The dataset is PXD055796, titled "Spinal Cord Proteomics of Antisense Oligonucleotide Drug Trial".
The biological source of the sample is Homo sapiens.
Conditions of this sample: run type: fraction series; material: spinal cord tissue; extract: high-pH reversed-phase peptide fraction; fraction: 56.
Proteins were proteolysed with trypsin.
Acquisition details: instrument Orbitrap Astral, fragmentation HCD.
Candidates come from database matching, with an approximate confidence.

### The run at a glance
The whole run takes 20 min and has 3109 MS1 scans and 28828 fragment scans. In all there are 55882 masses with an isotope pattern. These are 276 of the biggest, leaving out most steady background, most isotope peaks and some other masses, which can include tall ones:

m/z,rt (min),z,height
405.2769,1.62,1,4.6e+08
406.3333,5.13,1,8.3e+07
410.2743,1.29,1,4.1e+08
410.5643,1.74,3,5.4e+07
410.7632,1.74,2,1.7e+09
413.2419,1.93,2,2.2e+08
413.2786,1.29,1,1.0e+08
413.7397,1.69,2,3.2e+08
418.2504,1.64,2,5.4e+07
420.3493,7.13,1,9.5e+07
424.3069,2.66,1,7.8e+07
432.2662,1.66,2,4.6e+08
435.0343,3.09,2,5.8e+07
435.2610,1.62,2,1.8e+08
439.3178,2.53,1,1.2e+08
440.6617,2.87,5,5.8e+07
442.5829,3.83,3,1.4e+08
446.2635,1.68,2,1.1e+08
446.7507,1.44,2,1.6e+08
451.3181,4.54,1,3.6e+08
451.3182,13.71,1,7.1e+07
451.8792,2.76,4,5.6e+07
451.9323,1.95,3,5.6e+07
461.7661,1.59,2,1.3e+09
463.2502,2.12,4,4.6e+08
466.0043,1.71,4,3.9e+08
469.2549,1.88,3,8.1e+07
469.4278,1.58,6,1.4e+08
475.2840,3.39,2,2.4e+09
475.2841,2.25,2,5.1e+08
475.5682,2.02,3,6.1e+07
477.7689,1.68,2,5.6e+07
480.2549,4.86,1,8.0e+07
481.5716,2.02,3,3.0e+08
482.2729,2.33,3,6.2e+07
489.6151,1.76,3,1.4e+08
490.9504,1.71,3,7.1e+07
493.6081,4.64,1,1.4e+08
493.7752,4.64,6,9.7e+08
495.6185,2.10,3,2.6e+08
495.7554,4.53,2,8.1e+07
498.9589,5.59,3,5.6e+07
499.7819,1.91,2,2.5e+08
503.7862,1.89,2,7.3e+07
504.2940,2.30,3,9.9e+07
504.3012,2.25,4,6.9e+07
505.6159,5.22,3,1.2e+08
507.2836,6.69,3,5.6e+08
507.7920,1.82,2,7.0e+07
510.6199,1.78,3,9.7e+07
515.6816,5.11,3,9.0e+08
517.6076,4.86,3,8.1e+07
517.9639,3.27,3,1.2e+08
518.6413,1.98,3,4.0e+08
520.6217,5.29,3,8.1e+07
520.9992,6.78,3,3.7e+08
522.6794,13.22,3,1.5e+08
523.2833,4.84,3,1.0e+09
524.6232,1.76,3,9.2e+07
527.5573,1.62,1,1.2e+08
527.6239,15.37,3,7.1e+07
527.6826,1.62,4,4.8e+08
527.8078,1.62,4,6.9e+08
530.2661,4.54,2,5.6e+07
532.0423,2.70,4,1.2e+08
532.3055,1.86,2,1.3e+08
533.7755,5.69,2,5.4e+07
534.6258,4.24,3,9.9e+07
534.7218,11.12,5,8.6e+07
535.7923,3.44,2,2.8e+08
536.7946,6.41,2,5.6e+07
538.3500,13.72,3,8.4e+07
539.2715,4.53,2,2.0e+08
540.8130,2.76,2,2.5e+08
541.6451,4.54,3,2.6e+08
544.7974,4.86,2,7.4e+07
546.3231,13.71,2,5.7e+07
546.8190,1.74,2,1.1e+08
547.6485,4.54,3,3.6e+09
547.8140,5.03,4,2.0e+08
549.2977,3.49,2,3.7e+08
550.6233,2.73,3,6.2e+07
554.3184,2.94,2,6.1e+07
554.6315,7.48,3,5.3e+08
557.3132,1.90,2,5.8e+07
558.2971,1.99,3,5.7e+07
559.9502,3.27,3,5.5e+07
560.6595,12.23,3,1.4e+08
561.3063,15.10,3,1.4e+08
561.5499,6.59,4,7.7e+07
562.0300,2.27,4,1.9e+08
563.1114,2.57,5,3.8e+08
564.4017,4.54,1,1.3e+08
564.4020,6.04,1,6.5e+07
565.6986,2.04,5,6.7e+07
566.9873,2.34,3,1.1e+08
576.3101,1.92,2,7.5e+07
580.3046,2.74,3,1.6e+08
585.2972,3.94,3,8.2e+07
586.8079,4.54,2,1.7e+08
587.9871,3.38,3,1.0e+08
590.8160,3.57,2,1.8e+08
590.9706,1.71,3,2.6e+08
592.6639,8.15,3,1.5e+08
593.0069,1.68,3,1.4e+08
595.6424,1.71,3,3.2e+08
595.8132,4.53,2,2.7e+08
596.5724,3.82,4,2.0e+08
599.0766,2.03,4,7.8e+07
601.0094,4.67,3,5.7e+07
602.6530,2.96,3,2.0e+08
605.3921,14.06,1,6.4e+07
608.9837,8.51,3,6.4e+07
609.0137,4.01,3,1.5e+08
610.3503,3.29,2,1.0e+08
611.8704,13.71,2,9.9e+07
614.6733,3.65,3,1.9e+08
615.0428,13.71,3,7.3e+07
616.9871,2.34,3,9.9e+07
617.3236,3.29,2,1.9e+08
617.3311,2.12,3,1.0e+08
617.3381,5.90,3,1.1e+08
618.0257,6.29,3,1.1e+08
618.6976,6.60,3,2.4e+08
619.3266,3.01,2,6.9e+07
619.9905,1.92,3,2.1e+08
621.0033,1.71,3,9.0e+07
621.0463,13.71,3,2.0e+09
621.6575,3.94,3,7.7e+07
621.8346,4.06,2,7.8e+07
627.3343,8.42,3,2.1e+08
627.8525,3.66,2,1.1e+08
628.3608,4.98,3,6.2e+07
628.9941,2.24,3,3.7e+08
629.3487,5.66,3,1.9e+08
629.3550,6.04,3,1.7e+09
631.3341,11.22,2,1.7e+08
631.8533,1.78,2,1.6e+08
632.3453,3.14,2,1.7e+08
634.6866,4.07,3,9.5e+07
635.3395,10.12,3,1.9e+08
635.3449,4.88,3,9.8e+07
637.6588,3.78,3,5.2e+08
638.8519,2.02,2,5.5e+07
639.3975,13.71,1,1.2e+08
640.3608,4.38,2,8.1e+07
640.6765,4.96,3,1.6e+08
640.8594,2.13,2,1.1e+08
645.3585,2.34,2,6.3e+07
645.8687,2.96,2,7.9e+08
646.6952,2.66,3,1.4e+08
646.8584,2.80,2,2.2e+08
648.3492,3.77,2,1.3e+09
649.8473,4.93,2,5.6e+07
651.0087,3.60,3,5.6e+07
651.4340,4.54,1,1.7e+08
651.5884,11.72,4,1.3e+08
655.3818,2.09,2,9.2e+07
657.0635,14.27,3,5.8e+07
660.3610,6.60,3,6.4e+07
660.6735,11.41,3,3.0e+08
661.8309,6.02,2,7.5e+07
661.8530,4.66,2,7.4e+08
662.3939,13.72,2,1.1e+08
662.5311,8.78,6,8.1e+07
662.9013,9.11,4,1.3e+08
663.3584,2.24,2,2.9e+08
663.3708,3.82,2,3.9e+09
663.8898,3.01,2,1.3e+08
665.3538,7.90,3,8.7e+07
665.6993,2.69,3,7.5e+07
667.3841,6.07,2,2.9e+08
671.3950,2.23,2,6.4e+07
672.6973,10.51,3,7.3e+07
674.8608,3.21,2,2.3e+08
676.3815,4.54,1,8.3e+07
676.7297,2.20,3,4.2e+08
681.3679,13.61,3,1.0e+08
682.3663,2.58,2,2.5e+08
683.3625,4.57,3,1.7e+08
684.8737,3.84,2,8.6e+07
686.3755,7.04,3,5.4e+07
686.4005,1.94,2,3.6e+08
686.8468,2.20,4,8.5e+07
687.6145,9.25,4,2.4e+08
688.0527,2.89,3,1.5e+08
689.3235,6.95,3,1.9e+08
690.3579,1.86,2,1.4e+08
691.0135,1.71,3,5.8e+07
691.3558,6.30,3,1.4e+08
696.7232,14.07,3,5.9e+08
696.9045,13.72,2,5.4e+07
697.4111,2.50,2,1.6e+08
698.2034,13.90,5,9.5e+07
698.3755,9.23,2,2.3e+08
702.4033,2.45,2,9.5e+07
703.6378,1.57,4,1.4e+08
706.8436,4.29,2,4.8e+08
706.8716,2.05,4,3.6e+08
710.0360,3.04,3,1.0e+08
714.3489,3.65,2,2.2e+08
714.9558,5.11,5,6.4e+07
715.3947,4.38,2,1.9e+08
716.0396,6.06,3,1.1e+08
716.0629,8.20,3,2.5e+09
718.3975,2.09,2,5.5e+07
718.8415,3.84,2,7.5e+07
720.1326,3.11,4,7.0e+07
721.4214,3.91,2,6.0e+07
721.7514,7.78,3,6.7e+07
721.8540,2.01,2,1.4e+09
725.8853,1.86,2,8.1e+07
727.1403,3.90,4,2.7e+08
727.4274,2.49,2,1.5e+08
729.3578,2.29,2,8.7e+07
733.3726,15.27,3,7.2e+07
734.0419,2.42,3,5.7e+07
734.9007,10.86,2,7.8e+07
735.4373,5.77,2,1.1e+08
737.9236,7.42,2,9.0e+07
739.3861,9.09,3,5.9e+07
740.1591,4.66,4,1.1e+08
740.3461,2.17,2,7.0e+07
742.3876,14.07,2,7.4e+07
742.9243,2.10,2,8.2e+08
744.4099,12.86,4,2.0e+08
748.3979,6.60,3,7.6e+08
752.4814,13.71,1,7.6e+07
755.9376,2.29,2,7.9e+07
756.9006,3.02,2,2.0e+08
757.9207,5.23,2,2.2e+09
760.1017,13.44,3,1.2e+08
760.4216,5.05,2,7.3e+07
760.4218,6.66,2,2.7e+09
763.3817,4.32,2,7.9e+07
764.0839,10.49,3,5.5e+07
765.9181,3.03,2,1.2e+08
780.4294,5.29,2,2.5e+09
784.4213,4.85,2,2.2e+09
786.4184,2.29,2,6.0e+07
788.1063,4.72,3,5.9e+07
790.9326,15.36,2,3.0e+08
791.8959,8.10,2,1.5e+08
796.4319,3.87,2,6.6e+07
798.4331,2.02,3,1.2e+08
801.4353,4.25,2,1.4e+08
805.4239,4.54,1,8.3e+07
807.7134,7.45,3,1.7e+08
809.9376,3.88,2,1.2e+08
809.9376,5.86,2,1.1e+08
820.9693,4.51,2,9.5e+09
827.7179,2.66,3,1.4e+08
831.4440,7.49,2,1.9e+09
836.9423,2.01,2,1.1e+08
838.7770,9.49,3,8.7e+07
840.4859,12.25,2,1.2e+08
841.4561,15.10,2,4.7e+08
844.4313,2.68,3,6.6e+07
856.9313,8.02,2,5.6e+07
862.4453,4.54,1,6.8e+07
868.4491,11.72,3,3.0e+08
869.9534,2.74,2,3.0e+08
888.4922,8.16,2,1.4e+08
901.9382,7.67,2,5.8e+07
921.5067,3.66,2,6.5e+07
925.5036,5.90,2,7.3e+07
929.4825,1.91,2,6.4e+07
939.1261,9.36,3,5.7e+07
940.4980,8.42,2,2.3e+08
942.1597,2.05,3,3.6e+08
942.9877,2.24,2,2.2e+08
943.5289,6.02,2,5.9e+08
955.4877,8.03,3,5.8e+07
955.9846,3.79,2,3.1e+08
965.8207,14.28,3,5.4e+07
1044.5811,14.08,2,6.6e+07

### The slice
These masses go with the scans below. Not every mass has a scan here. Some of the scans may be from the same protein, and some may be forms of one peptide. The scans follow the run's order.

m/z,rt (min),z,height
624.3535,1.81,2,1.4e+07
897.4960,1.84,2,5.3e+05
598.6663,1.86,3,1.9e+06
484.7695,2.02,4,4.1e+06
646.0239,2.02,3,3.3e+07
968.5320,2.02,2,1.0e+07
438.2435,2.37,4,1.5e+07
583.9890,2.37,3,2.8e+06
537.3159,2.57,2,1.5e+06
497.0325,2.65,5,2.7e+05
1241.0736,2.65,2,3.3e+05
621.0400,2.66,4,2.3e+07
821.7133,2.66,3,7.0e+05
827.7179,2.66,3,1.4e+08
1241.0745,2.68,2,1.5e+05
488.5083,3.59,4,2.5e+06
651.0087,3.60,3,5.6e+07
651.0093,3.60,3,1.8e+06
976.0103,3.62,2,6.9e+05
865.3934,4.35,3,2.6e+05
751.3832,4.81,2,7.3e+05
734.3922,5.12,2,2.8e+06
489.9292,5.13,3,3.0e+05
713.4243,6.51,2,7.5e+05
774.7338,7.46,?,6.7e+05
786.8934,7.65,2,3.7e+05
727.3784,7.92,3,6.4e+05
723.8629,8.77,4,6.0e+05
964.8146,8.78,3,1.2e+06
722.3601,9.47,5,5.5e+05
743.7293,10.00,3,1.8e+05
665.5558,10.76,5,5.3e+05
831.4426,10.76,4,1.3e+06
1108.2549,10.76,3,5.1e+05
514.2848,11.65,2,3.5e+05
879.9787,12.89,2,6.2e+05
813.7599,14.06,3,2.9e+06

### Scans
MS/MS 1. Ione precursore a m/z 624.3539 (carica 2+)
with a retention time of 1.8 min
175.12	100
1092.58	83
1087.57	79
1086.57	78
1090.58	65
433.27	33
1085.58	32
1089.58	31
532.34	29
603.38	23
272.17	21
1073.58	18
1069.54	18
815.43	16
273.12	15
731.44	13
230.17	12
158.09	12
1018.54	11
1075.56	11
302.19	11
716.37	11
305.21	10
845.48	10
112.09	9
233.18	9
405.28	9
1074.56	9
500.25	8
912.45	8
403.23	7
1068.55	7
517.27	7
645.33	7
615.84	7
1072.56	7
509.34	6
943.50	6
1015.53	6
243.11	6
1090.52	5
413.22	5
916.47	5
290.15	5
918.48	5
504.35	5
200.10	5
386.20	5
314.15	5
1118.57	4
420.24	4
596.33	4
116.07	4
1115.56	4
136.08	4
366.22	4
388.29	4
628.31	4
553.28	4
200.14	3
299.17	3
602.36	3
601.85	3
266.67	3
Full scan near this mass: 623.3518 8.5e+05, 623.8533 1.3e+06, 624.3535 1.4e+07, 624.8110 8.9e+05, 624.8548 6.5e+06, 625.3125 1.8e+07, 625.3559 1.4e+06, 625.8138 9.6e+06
Putative peptide: [TMTpro]-QVAQNLDR
Reliability: 99%
Protein: Delta-1-pyrroline-5-carboxylate dehydrogenase, mitochondrial (ALDH4A1, P30038)
Explained peaks:
175.12,y_1
433.27,b_1
532.34,b_2
603.38,b_3
1073.58,b_7
815.43,y_7
273.12,y_2-NH3
731.44,b_4
158.09,y_1-NH3
716.37,y_6
305.21,whole tag
845.48,b_5
112.09,R-NH3 immonium
405.28,a_1
500.25,y_4-NH3
403.23,y_3
517.27,y_4
645.33,y_5
615.84,parent-NH3^2
413.22,int VAQN
290.15,y_2
504.35,a_2
386.20,y_3-NH3
314.15,int AQN
628.31,y_5-NH3
299.17,int VAQ

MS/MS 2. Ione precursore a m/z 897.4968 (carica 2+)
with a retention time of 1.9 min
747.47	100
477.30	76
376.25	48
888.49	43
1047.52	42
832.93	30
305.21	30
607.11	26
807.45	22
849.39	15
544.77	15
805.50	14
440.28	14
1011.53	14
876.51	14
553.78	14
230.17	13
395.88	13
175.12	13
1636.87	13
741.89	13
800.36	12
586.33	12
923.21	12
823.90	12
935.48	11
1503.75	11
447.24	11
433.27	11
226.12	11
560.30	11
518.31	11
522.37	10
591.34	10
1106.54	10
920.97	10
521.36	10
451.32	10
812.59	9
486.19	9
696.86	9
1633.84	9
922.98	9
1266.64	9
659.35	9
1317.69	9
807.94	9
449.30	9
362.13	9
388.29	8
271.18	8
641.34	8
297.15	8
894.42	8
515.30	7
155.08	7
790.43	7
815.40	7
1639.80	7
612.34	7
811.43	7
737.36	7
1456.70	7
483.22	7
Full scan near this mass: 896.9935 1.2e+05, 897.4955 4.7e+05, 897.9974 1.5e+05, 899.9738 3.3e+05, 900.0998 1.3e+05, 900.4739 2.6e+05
Putative peptide: [TMTpro]-ATPESQEPQAK[TMTpro]
Reliability: 99%
Protein: MARCKS-related protein (MARCKSL1, P49006)
Explained peaks:
747.47,y_4
477.30,b_2
376.25,b_1
888.49,parent-H2O^2
1047.52,b_7
305.21,whole tag
876.51,y_5
451.32,y_1
659.35,y_9^2
1317.69,y_9
449.30,a_2
297.15,int PQA
790.43,b_5
483.22,int QEPQ

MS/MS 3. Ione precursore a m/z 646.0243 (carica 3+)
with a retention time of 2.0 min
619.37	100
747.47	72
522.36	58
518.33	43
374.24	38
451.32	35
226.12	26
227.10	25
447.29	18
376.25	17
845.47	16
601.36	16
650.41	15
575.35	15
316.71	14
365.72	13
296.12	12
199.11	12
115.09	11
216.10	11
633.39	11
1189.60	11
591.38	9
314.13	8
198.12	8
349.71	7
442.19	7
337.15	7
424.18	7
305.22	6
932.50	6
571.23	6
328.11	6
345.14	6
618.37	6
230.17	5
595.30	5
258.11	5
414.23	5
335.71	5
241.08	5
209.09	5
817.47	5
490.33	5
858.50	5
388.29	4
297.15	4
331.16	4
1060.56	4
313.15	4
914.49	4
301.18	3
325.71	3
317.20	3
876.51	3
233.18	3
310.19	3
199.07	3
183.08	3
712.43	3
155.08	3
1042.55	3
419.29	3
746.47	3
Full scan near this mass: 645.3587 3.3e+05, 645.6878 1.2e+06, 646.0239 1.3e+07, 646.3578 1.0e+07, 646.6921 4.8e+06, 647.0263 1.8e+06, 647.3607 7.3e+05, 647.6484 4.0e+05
Relative to scan 2, this peptide measures about 142.07 Da heavier. Shared peaks include scan 2's b_1, y_1, y_4 and y_5. Shifted by that mass: that scan's b_2 to 619.37 (b_4 here), b_5 to 932.50 (b_7 here), b_7 to 1189.60 (b_9 here).
Putative peptide: [TMTpro]-AAATPESQEPQAK[TMTpro]
Reliability: 99%
Protein: MARCKS-related protein (MARCKSL1, P49006)
Explained peaks:
619.37,b_4
747.47,y_4
522.36,y_2
518.33,b_3
374.24,y_4^2
451.32,y_1
226.12,int PQ
227.10,int PE
447.29,b_2
376.25,b_1
845.47,b_6
601.36,b_4-H2O
650.41,y_3
365.72,y_4-NH3^2
296.12,int PES-H2O
199.11,int TP
216.10,int SQ
633.39,y_3-NH3
1189.60,b_9
591.38,a_4
314.13,int PES
198.12,int PQ-CO
442.19,int PESQ
305.22,whole tag
932.50,b_7
571.23,int PESQE
345.14,int ESQ
258.11,int QE
209.09,int PE-H2O
817.47,a_6
490.33,a_3
858.50,y_5-H2O
297.15,int PQA
1060.56,b_8
914.49,b_7-H2O
325.71,y_3^2
317.20,y_3-NH3^2
876.51,y_5
1042.55,b_8-H2O
419.29,a_2

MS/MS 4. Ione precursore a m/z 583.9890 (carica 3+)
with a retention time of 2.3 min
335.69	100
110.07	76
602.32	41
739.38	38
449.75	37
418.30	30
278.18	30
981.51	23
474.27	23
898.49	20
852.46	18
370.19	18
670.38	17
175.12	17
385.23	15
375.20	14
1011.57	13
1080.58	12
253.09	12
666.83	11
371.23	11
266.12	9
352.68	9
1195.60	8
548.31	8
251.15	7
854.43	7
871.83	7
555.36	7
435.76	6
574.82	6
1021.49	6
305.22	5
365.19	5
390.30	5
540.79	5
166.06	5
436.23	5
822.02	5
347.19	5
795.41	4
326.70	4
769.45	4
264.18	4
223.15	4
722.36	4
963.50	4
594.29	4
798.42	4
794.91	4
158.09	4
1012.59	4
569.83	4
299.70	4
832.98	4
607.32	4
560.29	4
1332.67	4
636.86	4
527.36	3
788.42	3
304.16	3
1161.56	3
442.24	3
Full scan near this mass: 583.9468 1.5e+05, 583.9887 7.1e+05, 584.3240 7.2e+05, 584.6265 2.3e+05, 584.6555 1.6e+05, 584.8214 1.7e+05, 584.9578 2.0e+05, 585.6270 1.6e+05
Putative peptide: [TMTpro]-LHDVELHQVAER
Reliability: 99%
Protein: Guanine nucleotide-binding protein subunit beta-5 (GNB5, O14775)
Explained peaks:
335.69,b_3^2
110.07,H immonium
602.32,y_5
739.38,y_6
449.75,b_5^2
418.30,b_1
278.18,b_2^2
981.51,y_8
474.27,y_4
898.49,b_5
852.46,y_7
370.19,y_6^2
670.38,b_3
175.12,y_1
385.23,b_4^2
375.20,y_3
1011.57,b_6
1080.58,y_9
253.09,int HD
666.83,y_11^2
266.12,int HQ
1195.60,y_10
251.15,int LH
555.36,b_2
574.82,b_7^2
305.22,whole tag
365.19,int HQV
390.30,a_1
540.79,y_9^2
436.23,int HQVA
769.45,b_4
223.15,int LH-CO
722.36,y_6-NH3
963.50,y_8-H2O
158.09,y_1-NH3
1332.67,y_11
527.36,a_2
788.42,b_11^2
304.16,y_2

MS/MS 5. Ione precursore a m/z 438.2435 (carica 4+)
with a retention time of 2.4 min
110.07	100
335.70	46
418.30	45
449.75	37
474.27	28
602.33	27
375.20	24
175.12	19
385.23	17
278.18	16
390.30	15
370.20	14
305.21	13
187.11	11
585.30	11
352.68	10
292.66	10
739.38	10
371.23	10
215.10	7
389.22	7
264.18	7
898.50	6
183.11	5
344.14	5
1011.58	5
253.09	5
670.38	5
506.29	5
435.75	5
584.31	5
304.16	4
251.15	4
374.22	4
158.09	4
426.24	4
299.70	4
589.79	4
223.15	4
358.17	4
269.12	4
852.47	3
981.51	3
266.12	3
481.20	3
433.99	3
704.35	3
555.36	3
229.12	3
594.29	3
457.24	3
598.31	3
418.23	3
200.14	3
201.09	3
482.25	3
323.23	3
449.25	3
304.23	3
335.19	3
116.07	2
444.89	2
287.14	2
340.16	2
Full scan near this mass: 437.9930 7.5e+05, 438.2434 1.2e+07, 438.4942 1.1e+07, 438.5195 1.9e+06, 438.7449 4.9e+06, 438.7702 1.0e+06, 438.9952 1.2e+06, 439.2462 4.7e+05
Same neutral mass as scan 4, at another charge and at about the same time. Shared peaks include that scan's y_2, y_3, y_4, y_5, y_6, y_6^2, y_7 and y_8.
Putative peptide: [TMTpro]-LHDVELHQVAER
Reliability: 99%
Protein: Guanine nucleotide-binding protein subunit beta-5 (GNB5, O14775)
Explained peaks:
110.07,H immonium
335.70,b_3^2
418.30,b_1
449.75,b_5^2
474.27,y_4
602.33,y_5
375.20,y_3
175.12,y_1
385.23,b_4^2
278.18,b_2^2
390.30,a_1
370.20,y_6^2
305.21,whole tag
187.11,int DV-CO
585.30,y_5-NH3
292.66,y_5-H2O^2
739.38,y_6
215.10,int DV
898.50,b_5
344.14,int DVE
1011.58,b_6
253.09,int HD
670.38,b_3
506.29,b_6^2
584.31,y_5-H2O
304.16,y_2
251.15,int LH
158.09,y_1-NH3
426.24,b_8^3
589.79,y_10-NH3^2
223.15,int LH-CO
358.17,y_3-NH3
852.47,y_7
981.51,y_8
266.12,int HQ
481.20,int HDVE
433.99,parent-NH3^4
555.36,b_2
229.12,int VE
457.24,y_4-NH3
598.31,y_10^2
418.23,y_7-NH3^2
201.09,int AE
482.25,y_8-H2O^2
444.89,y_11^3
287.14,y_2-NH3

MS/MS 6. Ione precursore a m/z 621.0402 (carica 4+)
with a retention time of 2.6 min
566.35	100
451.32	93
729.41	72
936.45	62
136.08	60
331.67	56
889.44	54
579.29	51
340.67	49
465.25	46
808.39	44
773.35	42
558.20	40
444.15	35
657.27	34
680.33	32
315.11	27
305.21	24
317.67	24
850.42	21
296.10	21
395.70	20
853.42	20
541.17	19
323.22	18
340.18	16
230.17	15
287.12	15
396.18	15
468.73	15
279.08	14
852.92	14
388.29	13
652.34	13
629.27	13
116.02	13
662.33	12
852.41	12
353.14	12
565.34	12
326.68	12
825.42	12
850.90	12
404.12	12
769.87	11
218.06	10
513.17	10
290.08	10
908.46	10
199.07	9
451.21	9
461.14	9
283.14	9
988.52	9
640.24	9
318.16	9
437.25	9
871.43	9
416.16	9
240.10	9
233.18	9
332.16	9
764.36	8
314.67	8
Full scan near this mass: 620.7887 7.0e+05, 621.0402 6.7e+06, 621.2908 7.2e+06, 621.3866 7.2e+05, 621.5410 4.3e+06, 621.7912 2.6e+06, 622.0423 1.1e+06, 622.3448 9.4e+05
Putative peptide: [TMTpro]-C[Carbamidomethyl]NTQQPGC[Carbamidomethyl]ENVC[Carbamidomethyl]YDK[TMTpro]
Reliability: 99%
Protein: Gap junction alpha-1 protein (GJA1, P17302)
Explained peaks:
566.35,y_2
451.32,y_1
729.41,y_3
936.45,b_5
136.08,Y immonium
889.44,y_4
579.29,b_2
465.25,b_1
808.39,b_4
773.35,y_10^2
558.20,int PGC[Carbamidomethyl]EN
444.15,int PGC[Carbamidomethyl]E
657.27,int PGC[Carbamidomethyl]ENV
680.33,b_3
315.11,int PGC[Carbamidomethyl]
305.21,whole tag
652.34,a_3
662.33,b_3-H2O
404.12,int C[Carbamidomethyl]EN
218.06,int GC[Carbamidomethyl]
290.08,int C[Carbamidomethyl]E
908.46,a_5
451.21,y_12^4
461.14,int GC[Carbamidomethyl]EN
283.14,int QPG
988.52,y_5
437.25,a_1
871.43,y_4-H2O

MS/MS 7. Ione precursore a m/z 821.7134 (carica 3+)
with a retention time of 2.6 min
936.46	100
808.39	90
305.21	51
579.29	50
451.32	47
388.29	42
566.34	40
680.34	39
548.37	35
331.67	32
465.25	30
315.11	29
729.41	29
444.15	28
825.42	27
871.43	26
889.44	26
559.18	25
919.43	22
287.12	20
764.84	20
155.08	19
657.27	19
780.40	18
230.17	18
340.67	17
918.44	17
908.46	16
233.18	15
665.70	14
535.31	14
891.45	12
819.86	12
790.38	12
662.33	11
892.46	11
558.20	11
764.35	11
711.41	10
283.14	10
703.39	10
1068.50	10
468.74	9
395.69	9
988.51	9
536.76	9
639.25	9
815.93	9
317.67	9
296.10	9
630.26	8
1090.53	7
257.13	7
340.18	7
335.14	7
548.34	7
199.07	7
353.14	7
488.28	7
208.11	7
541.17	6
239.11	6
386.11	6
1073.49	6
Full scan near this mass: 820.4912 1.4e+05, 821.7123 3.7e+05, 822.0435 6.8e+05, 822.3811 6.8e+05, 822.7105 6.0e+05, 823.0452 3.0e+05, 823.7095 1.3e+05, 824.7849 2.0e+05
Putative peptide: no reliable match

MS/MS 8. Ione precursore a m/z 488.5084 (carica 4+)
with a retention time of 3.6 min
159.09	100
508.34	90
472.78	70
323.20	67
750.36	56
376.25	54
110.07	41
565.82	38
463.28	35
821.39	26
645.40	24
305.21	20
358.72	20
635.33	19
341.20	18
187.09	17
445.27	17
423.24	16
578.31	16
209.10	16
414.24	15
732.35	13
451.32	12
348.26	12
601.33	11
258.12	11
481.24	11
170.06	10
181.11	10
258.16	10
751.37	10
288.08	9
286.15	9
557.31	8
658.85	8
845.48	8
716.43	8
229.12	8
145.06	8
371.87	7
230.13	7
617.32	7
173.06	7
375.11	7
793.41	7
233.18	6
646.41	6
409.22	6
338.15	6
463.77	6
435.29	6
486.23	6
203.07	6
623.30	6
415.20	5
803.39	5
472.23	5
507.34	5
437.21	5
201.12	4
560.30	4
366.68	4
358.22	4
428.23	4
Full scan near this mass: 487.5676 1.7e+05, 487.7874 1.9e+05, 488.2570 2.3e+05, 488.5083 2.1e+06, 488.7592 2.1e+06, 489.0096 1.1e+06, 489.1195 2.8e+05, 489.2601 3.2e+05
Putative peptide: [TMTpro]-ASN[Deamidated]GDAWVEAHGK[TMTpro]
Reliability: 99%
Protein: Stress-70 protein, mitochondrial (HSPA9, P38646)
Explained peaks:
159.09,W immonium
508.34,y_2
472.78,y_6^2
323.20,y_3^2
750.36,b_5
376.25,b_1
110.07,H immonium
565.82,y_7^2
463.28,b_2
821.39,b_6
645.40,y_3
305.21,whole tag
358.72,y_4^2
635.33,b_4
445.27,b_2-H2O
423.24,y_5^2
578.31,b_3
209.10,int AH
414.24,y_5-H2O^2
732.35,b_5-H2O
451.32,y_1
348.26,a_1
601.33,y_8^2
258.12,int AW
181.11,int AH-CO
258.16,int WV-CO
288.08,int N[Deamidated]GD
286.15,int WV
557.31,y_7-NH3^2
658.85,y_9^2
845.48,y_5
716.43,y_4
229.12,int VE
145.06,int N[Deamidated]G-CO
230.13,int AW-CO
617.32,b_4-H2O
173.06,int N[Deamidated]G
375.11,int SN[Deamidated]GD
338.15,int EAH
463.77,y_6-H2O^2
435.29,a_2
486.23,int AWVE
203.07,int SN[Deamidated]
415.20,int WVE
803.39,b_6-H2O
437.21,int VEAH
201.12,int VE-CO
560.30,b_3-H2O

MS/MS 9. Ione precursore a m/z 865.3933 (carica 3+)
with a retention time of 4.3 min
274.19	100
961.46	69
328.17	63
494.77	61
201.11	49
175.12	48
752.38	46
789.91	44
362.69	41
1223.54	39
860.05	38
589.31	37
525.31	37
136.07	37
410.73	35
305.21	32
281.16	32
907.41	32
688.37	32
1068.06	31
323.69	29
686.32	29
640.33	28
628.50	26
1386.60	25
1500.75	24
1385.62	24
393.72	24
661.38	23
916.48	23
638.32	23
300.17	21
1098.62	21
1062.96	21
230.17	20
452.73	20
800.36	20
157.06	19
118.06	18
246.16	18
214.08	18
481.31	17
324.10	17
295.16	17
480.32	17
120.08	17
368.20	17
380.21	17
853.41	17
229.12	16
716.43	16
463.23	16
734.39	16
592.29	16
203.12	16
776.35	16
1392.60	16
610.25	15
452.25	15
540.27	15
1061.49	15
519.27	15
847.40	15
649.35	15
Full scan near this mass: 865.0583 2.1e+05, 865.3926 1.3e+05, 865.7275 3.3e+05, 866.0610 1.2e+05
Putative peptide: [TMTpro]-M[Oxidation]HYPMVEYC[Carbamidomethyl]TPTTSGEDVR via the M+1 peak
Reliability: 99%
Protein: Dystrophin (DMD, P11532)
Explained peaks:
274.19,y_2
961.46,y_9
328.17,int PMV
175.12,y_1
752.38,b_3
589.31,b_2
136.07,Y immonium
305.21,whole tag
688.37,b_3-CH4SO
686.32,b_8^2
1385.62,y_12
1062.96,y_18-NH3^2
295.16,b_2^2
452.25,b_1
540.27,b_6^2

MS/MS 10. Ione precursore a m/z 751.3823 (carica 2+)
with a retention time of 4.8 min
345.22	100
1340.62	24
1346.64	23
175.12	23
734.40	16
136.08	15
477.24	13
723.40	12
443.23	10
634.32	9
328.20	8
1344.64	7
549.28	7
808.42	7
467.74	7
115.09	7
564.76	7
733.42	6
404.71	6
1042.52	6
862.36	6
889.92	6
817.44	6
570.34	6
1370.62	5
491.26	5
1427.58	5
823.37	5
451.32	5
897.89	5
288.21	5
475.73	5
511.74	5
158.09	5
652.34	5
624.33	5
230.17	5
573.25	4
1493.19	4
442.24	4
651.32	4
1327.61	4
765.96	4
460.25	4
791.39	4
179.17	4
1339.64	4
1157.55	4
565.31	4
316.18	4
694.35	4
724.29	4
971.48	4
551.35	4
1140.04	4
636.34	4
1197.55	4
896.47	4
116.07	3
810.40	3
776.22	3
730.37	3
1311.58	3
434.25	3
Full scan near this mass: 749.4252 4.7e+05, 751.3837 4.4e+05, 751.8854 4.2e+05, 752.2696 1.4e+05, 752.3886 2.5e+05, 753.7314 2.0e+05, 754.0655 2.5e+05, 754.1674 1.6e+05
Putative peptide: [TMTpro]-EMSVGYAN[Deamidated]GIR
Reliability: 99%
Protein: Pyruvate dehydrogenase phosphatase regulatory subunit, mitochondrial (PDPR, Q8NCN5)
Explained peaks:
345.22,y_3
175.12,y_1
136.08,Y immonium
443.23,y_4-NH3
634.32,b_3-H2O
328.20,y_3-NH3
808.42,b_5
1042.52,b_7
288.21,y_2
158.09,y_1-NH3
652.34,b_3
624.33,a_3
442.24,y_4-H2O
460.25,y_4
1157.55,b_8
565.31,b_2
694.35,y_6
971.48,b_6
1197.55,b_9-NH3
434.25,b_1

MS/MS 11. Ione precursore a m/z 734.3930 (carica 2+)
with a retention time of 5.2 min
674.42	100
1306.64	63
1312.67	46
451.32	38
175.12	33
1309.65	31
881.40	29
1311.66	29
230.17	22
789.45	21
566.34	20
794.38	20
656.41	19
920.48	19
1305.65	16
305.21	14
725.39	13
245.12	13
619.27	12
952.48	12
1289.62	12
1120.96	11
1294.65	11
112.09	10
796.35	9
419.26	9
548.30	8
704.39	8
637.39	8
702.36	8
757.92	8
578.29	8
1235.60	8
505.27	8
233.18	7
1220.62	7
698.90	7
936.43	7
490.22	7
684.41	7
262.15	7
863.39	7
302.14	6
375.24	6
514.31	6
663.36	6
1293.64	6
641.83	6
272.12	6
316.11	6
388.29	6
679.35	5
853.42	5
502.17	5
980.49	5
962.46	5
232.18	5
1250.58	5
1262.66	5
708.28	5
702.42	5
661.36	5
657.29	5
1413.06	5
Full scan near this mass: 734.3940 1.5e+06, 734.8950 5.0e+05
Putative peptide: [TMTpro]-NEMDSVIISR
Reliability: 99%
Protein: Protein PALS1 (PALS1, Q8N3R9)
Explained peaks:
674.42,y_6
175.12,y_1
881.40,b_5
789.45,y_7
794.38,b_4
656.41,y_6-H2O
920.48,y_8
305.21,whole tag
725.39,parent-H2O^2
245.12,y_2-NH3
952.48,a_6
112.09,R-NH3 immonium
419.26,b_1
548.30,b_2
262.15,y_2
863.39,b_5-H2O
302.14,int DSV
375.24,y_3
1293.64,b_9
980.49,b_6
962.46,b_6-H2O

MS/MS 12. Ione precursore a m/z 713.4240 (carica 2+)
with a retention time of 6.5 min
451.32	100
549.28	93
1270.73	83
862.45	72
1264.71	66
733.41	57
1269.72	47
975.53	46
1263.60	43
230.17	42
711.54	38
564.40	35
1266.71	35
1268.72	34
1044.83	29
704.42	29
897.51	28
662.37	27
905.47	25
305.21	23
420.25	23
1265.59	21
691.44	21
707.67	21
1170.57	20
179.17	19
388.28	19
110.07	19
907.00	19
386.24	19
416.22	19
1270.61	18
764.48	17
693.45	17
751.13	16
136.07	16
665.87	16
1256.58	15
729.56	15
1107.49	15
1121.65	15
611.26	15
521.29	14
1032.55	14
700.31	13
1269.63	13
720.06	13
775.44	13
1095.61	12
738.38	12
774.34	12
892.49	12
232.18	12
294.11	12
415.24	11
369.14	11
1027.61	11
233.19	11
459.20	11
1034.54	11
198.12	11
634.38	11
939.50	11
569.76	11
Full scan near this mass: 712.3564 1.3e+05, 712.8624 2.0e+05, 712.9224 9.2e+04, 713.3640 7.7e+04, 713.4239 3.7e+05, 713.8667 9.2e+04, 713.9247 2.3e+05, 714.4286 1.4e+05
Putative peptide: [TMTpro]-DELAELK[TMTpro]
Reliability: 95%
Protein: Dedicator of cytokinesis protein 5 (DOCK5, Q9H7D0)
Explained peaks:
451.32,y_1
549.28,b_2
862.45,b_5
733.41,b_4
975.53,b_6
564.40,y_2
704.42,parent-H2O^2
662.37,b_3
305.21,whole tag
764.48,y_4
693.45,y_3
521.29,a_2
634.38,a_3

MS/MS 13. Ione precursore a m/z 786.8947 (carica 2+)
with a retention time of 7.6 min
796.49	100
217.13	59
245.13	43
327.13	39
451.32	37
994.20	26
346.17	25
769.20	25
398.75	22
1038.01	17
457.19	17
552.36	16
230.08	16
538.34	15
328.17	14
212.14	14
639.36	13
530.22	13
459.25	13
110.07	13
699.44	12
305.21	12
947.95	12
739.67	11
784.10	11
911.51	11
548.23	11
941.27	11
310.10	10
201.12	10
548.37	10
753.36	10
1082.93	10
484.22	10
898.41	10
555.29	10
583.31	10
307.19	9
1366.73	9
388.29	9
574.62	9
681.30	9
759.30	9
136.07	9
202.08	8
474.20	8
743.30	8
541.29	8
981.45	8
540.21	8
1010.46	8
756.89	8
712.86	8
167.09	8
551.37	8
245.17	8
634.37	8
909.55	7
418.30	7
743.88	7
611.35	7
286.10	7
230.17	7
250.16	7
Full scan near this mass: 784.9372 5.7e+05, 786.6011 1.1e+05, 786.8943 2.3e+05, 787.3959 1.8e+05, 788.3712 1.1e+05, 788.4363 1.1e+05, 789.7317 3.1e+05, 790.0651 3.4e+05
Putative peptide: NDPFTSDPFTK[TMTpro]
Reliability: 99%
Protein: Epidermal growth factor receptor substrate 15-like 1 (EPS15L1, Q9UBC2)
Explained peaks:
796.49,y_4
327.13,b_3
451.32,y_1
346.17,int PFT
552.36,y_2
230.08,b_2
328.17,int PFT-H2O
699.44,y_3
305.21,whole tag
911.51,y_5
548.23,int PFTSD
310.10,b_3-NH3
759.30,b_7-H2O
202.08,a_2
474.20,b_4
541.29,y_7-H2O^2

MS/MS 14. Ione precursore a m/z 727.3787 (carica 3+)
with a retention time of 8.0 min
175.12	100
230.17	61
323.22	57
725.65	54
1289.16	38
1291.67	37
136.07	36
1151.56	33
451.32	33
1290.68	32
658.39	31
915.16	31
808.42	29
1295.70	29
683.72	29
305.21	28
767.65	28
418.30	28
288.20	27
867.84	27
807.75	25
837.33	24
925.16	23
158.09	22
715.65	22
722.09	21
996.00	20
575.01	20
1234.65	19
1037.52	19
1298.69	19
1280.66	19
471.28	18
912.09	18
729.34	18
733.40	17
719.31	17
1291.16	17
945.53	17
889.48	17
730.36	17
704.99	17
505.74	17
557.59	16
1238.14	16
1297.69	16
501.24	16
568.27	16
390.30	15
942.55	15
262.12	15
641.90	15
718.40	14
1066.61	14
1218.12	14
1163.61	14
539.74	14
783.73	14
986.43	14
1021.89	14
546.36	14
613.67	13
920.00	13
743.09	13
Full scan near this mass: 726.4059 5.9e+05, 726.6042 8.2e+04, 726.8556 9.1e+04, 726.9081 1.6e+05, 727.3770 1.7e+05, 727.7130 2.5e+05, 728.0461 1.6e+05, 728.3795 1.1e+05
Putative peptide: [TMTpro]-IQDNNENYQVGLAELR
Reliability: 90%
Protein: RB1-inducible coiled-coil protein 1 (RB1CC1, Q8TDY2)
Explained peaks:
175.12,y_1
1291.67,y_11
136.07,Y immonium
658.39,y_6
305.21,whole tag
418.30,b_1
288.20,y_2
158.09,y_1-NH3
889.48,b_5
390.30,a_1
546.36,b_2

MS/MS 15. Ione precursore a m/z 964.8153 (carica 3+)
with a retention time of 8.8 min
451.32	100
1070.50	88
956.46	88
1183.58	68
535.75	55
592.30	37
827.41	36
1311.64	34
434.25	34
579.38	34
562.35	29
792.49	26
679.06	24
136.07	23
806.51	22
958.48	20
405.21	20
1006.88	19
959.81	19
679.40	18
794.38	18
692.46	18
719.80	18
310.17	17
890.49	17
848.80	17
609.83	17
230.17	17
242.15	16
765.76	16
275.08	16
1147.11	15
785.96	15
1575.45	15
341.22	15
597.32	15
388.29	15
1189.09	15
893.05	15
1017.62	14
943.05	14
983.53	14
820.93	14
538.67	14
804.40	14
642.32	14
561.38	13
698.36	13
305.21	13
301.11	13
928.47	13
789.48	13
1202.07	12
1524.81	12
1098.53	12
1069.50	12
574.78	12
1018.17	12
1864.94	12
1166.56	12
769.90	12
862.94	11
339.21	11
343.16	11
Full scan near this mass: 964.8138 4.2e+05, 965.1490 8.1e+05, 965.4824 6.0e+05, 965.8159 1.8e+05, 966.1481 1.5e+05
Putative peptide: [TMTpro]-EYTEENIQLVADGC[Carbamidomethyl]C[Carbamidomethyl]NLQK[TMTpro]
Reliability: 99%
Protein: Monofunctional C1-tetrahydrofolate synthase, mitochondrial (MTHFD1L, Q6UB35)
Explained peaks:
451.32,y_1
1070.50,b_6
956.46,b_5
1183.58,b_7
592.30,y_7^2
827.41,b_4
1311.64,b_8
434.25,b_1
579.38,y_2
562.35,y_2-NH3
136.07,Y immonium
806.51,y_4
692.46,y_3
242.15,int IQ
341.22,int QLV
597.32,b_2
698.36,b_3
305.21,whole tag
789.48,y_4-NH3
1166.56,b_7-NH3

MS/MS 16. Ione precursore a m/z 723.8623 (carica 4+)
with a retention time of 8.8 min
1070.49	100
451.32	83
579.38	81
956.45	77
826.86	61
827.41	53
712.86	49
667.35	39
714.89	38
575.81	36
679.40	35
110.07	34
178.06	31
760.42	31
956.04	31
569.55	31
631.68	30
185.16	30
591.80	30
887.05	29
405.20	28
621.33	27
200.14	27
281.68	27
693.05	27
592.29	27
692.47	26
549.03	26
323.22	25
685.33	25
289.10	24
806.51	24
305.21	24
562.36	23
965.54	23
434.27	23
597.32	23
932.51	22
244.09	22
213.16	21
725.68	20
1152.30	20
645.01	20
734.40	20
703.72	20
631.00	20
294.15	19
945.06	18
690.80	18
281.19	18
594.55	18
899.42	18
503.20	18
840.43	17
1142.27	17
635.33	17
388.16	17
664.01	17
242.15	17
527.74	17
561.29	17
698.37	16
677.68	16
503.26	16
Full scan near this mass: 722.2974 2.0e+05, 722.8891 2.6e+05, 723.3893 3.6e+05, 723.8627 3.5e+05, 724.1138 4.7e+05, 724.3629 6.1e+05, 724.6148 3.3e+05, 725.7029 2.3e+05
Same neutral mass as scan 15, at another charge and at about the same time. Shared peaks include scan 15's b_4, b_5, b_6, y_1, y_2, y_3, y_4 and y_7^2.
Putative peptide: [TMTpro]-EYTEENIQLVADGC[Carbamidomethyl]C[Carbamidomethyl]NLQK[TMTpro]
Reliability: 99%
Protein: Monofunctional C1-tetrahydrofolate synthase, mitochondrial (MTHFD1L, Q6UB35)
Explained peaks:
1070.49,b_6
451.32,y_1
579.38,y_2
956.45,b_5
827.41,b_4
281.68,y_2-NH3^2
592.29,y_7^2
692.47,y_3
685.33,y_9^2
806.51,y_4
305.21,whole tag
562.36,y_2-NH3
597.32,b_2
244.09,int ADG
388.16,int C[Carbamidomethyl]NL
698.37,b_3

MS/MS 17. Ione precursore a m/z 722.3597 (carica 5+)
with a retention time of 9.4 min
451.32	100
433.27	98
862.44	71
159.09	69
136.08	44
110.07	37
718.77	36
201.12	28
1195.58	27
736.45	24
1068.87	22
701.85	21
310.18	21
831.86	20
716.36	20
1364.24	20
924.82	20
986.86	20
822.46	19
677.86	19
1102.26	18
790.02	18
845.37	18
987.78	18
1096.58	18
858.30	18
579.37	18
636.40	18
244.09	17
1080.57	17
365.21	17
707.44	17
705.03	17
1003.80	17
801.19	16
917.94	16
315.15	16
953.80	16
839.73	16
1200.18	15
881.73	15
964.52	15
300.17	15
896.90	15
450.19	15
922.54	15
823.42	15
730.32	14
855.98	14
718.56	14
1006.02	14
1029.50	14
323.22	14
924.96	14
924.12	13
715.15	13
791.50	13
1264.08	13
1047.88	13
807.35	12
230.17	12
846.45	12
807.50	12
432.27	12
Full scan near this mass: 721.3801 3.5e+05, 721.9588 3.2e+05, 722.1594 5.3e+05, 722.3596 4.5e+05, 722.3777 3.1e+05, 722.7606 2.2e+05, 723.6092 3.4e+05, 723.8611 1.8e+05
Putative peptide: [TMTpro]-QWQDLQGEIEAHTDVYHNLDENSQK[TMTpro] via the M+2 peak
Reliability: 60%
Alternatives: another sequence or form (prob. 40%)
Protein: Dystrophin (DMD, P11532), if the peptide is right
Explained peaks:
451.32,y_1
433.27,b_1
862.44,b_4
159.09,W immonium
136.08,Y immonium
110.07,H immonium
579.37,y_2
953.80,y_22^3
718.56,parent-NH3^5
1029.50,y_15-NH3^2
924.96,y_13-H2O^2

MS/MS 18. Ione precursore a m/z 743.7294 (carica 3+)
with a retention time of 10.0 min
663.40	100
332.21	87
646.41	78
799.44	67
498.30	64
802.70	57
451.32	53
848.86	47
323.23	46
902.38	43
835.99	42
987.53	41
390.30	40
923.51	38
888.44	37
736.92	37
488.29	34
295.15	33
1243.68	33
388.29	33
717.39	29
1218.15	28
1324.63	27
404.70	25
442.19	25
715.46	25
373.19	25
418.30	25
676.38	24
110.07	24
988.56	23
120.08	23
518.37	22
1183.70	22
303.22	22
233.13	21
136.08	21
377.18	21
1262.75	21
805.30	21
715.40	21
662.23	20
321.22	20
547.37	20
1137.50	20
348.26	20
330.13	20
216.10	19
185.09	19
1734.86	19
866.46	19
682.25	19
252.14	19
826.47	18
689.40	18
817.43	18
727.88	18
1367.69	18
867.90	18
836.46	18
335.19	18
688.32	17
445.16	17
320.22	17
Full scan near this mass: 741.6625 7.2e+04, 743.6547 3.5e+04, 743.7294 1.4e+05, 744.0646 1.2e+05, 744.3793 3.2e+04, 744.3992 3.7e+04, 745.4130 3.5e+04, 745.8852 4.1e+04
Putative peptide: [TMTpro]-LLDPEDVDTTYPDK[TMTpro]
Reliability: 90%
Protein: Dystrophin (DMD, P11532)
Explained peaks:
663.40,y_3
332.21,y_3^2
646.41,b_3
451.32,y_1
987.53,b_6
390.30,a_1
418.30,b_1
136.08,Y immonium
330.13,int DVD
826.47,y_4

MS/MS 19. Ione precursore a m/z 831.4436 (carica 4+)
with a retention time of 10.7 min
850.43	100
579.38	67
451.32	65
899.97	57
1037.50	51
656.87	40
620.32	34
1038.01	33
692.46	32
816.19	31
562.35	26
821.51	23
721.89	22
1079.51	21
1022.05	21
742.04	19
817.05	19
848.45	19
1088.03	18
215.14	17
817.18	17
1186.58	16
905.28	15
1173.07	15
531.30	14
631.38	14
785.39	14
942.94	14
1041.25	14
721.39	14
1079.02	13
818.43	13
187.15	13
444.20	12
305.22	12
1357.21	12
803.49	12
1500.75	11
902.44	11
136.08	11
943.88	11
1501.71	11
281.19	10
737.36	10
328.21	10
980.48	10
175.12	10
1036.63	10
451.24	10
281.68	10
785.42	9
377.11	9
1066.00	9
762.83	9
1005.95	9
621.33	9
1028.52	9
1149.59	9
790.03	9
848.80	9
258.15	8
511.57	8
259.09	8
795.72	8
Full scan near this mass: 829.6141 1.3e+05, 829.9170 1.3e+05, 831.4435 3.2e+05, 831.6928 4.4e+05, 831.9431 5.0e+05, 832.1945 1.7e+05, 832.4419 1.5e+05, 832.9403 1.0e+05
Putative peptide: [TMTpro]-DEAPYK[TMTpro]EEEVC[Carbamidomethyl]DTLTIELQK[TMTpro]
Reliability: 99%
Protein: Multiple PDZ domain protein (MPDZ, O75970)
Explained peaks:
850.43,b_9^2
579.38,y_2
451.32,y_1
899.97,b_10^2
1037.50,b_12^2
656.87,b_6^2
620.32,b_3
692.46,y_3
562.35,y_2-NH3
821.51,y_4
721.89,b_7^2 isotope
1079.51,b_13-NH3^2
1088.03,b_13^2
215.14,int TL
1186.58,b_15-NH3^2
721.39,b_7^2
1079.02,b_13-H2O^2
187.15,int TL-CO
305.22,whole tag
803.49,y_4-H2O
136.08,Y immonium
281.68,y_2-NH3^2
377.11,int C[Carbamidomethyl]DT
259.09,int EE

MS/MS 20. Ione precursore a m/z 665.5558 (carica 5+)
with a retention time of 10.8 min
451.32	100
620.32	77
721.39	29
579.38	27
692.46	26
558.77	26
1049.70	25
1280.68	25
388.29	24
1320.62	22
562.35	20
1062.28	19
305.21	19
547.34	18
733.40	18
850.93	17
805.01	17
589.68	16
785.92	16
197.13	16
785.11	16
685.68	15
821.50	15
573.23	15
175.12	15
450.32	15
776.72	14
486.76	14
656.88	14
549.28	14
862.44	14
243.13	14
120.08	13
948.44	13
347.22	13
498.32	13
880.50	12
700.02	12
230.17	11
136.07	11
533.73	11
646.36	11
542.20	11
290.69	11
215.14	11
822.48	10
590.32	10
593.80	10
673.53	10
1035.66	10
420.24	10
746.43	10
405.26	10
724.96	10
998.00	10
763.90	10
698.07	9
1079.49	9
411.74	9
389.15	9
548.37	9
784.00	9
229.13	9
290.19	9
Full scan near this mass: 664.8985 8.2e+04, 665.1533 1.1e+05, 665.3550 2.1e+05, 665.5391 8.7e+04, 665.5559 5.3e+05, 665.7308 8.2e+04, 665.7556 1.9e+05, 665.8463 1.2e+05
Putative peptide: [TMTpro]-DEAPYK[TMTpro]EEEVC[Carbamidomethyl]DTLTIELQK[TMTpro] via the M+1 peak
Reliability: 99%
Protein: Multiple PDZ domain protein (MPDZ, O75970)
Explained peaks:
451.32,y_1
620.32,b_3
721.39,b_7^2
579.38,y_2
692.46,y_3
562.35,y_2-NH3
305.21,whole tag
785.92,b_8^2
821.50,y_4
656.88,b_6^2
549.28,b_2
136.07,Y immonium
290.69,y_2^2 isotope
420.24,b_1
1079.49,b_13-NH3^2
389.15,int EVC[Carbamidomethyl]
290.19,y_2^2

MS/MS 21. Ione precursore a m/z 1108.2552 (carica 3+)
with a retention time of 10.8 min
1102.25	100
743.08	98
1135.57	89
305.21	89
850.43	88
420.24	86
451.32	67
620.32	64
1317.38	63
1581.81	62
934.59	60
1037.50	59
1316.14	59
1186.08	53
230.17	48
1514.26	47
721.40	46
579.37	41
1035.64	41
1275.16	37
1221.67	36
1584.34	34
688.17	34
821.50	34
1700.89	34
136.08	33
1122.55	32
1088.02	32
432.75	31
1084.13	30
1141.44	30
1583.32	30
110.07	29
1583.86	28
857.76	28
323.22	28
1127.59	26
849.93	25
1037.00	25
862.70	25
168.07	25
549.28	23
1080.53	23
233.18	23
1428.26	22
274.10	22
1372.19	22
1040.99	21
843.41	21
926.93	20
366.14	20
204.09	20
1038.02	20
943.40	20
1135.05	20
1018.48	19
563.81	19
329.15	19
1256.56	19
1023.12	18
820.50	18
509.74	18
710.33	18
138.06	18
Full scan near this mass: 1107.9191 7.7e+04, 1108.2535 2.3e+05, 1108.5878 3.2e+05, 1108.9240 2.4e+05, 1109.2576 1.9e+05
Same neutral mass as scan 19, in a different charge state and at about the same time. Shared peaks include scan 19's b_3, b_7^2, b_9^2, b_12^2, b_13^2, y_1, y_2 and y_4.
Putative peptide: [TMTpro]-DEAPYK[TMTpro]EEEVC[Carbamidomethyl]DTLTIELQK[TMTpro]
Reliability: 99%
Protein: Multiple PDZ domain protein (MPDZ, O75970)
Explained peaks:
1102.25,parent-H2O^3
1135.57,b_14-H2O^2
305.21,whole tag
850.43,b_9^2
420.24,b_1
451.32,y_1
620.32,b_3
934.59,y_5
1037.50,b_12^2
1316.14,b_17^2
1186.08,b_15-H2O^2
721.40,b_7^2
579.37,y_2
1035.64,y_6
821.50,y_4
136.08,Y immonium
1088.02,b_13^2
549.28,b_2

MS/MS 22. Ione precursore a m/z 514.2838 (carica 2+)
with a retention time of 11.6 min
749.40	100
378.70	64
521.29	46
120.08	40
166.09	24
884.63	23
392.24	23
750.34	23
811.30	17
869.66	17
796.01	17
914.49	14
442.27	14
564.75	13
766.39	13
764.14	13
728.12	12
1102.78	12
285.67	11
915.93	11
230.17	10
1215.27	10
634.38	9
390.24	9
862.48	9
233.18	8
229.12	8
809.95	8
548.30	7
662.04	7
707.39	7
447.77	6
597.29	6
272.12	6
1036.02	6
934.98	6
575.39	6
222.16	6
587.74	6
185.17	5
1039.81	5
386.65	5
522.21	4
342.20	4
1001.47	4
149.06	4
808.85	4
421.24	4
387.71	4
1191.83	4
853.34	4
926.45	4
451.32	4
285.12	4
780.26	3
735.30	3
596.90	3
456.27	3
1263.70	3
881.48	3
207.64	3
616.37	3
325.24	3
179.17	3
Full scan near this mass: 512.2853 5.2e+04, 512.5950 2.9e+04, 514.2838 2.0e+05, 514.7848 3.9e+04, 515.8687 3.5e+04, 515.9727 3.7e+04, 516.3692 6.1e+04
Putative peptide: none found

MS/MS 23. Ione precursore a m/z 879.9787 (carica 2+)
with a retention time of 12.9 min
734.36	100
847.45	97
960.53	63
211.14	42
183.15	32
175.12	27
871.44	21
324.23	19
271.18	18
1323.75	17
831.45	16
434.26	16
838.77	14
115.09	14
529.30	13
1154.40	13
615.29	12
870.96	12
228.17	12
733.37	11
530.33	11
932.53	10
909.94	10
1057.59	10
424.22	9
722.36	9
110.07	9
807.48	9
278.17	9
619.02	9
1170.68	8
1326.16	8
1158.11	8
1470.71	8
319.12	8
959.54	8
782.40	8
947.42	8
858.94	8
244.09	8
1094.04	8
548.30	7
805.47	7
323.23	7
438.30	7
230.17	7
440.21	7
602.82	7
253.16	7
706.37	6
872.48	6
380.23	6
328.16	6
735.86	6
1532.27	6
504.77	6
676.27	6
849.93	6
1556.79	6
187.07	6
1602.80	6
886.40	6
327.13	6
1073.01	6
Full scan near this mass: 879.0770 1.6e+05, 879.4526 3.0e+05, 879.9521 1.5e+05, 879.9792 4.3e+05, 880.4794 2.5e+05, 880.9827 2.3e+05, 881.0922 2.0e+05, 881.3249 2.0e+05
Putative peptide: [TMTpro]-ENGELLPILRGEN[Deamidated]
Reliability: 90%
Protein: Glutaredoxin-3 (GLRX3, O76003)
Explained peaks:
734.36,b_4
847.45,b_5
960.53,b_6
324.23,int LLP
434.26,b_1
932.53,a_6
1057.59,b_7
1170.68,b_8
782.40,y_7-NH3
548.30,b_2
706.37,a_4

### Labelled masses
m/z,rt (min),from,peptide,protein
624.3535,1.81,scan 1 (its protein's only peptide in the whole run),[TMTpro]-QVAQNLDR,ALDH4A1 (rests on one peptide)
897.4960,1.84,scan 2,[TMTpro]-ATPESQEPQAK[TMTpro],MARCKSL1
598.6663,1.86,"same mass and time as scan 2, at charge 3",[TMTpro]-ATPESQEPQAK[TMTpro],MARCKSL1
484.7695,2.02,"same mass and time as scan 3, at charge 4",[TMTpro]-AAATPESQEPQAK[TMTpro],MARCKSL1
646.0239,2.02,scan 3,[TMTpro]-AAATPESQEPQAK[TMTpro],MARCKSL1
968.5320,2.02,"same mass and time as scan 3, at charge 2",[TMTpro]-AAATPESQEPQAK[TMTpro],MARCKSL1
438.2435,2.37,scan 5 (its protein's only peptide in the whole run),[TMTpro]-LHDVELHQVAER,GNB5 (rests on one peptide)
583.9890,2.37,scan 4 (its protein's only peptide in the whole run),[TMTpro]-LHDVELHQVAER,GNB5 (rests on one peptide)
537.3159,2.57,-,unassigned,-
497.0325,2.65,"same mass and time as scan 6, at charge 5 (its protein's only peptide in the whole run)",[TMTpro]-C[Carbamidomethyl]NTQQPGC[Carbamidomethyl]ENVC[Carbamidomethyl]YDK[TMTpro],GJA1 (rests on one peptide)
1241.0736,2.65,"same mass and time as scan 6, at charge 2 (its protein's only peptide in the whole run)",[TMTpro]-C[Carbamidomethyl]NTQQPGC[Carbamidomethyl]ENVC[Carbamidomethyl]YDK[TMTpro],GJA1 (rests on one peptide)
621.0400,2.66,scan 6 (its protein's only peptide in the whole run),[TMTpro]-C[Carbamidomethyl]NTQQPGC[Carbamidomethyl]ENVC[Carbamidomethyl]YDK[TMTpro],GJA1 (rests on one peptide)
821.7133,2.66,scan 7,unassigned,-
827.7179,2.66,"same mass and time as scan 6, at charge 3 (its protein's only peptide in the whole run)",[TMTpro]-C[Carbamidomethyl]NTQQPGC[Carbamidomethyl]ENVC[Carbamidomethyl]YDK[TMTpro],GJA1 (rests on one peptide)
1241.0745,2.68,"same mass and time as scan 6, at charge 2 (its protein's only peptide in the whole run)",[TMTpro]-C[Carbamidomethyl]NTQQPGC[Carbamidomethyl]ENVC[Carbamidomethyl]YDK[TMTpro],GJA1 (rests on one peptide)
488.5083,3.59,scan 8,[TMTpro]-ASN[Deamidated]GDAWVEAHGK[TMTpro],HSPA9
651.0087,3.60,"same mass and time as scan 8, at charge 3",[TMTpro]-ASN[Deamidated]GDAWVEAHGK[TMTpro],HSPA9
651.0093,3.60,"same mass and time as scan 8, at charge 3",[TMTpro]-ASN[Deamidated]GDAWVEAHGK[TMTpro],HSPA9
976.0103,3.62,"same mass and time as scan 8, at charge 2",[TMTpro]-ASN[Deamidated]GDAWVEAHGK[TMTpro],HSPA9
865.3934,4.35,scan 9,[TMTpro]-M[Oxidation]HYPMVEYC[Carbamidomethyl]TPTTSGEDVR via the M+1 peak,DMD
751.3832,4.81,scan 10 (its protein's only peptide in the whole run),[TMTpro]-EMSVGYAN[Deamidated]GIR,PDPR (rests on one peptide)
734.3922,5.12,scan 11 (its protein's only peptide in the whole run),[TMTpro]-NEMDSVIISR,PALS1 (rests on one peptide)
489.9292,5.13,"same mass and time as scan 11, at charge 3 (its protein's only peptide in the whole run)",[TMTpro]-NEMDSVIISR,PALS1 (rests on one peptide)
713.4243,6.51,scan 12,[TMTpro]-DELAELK[TMTpro],DOCK5
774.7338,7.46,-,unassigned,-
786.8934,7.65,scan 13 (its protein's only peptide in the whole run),NDPFTSDPFTK[TMTpro],EPS15L1 (rests on one peptide)
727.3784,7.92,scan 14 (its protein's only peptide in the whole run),[TMTpro]-IQDNNENYQVGLAELR,RB1CC1 (rests on one peptide)
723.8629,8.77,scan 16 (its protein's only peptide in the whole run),[TMTpro]-EYTEENIQLVADGC[Carbamidomethyl]C[Carbamidomethyl]NLQK[TMTpro],MTHFD1L (rests on one peptide)
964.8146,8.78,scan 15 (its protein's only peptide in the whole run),[TMTpro]-EYTEENIQLVADGC[Carbamidomethyl]C[Carbamidomethyl]NLQK[TMTpro],MTHFD1L (rests on one peptide)
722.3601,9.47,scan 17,[TMTpro]-QWQDLQGEIEAHTDVYHNLDENSQK[TMTpro] via the M+2 peak (uncertain),"DMD, if the peptide is right"
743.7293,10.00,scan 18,[TMTpro]-LLDPEDVDTTYPDK[TMTpro],DMD
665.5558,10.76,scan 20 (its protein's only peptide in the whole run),[TMTpro]-DEAPYK[TMTpro]EEEVC[Carbamidomethyl]DTLTIELQK[TMTpro] via the M+1 peak,MPDZ (rests on one peptide)
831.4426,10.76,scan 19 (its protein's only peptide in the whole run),[TMTpro]-DEAPYK[TMTpro]EEEVC[Carbamidomethyl]DTLTIELQK[TMTpro],MPDZ (rests on one peptide)
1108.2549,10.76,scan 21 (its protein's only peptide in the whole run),[TMTpro]-DEAPYK[TMTpro]EEEVC[Carbamidomethyl]DTLTIELQK[TMTpro],MPDZ (rests on one peptide)
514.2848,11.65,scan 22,unassigned,-
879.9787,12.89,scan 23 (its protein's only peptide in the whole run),[TMTpro]-ENGELLPILRGEN[Deamidated],GLRX3 (rests on one peptide)
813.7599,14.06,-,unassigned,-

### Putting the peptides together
- Scans 2 and 3: 2 peptides of MARCKS-related protein (MARCKSL1, P49006). These scans cover residues 145-157 of its 195 residues.
- Scans 9 and 18: 2 peptides of Dystrophin (DMD, P11532). These scans cover residues 212-225 and 3352-3370 of its 3685 residues. Scan 17 may belong here too.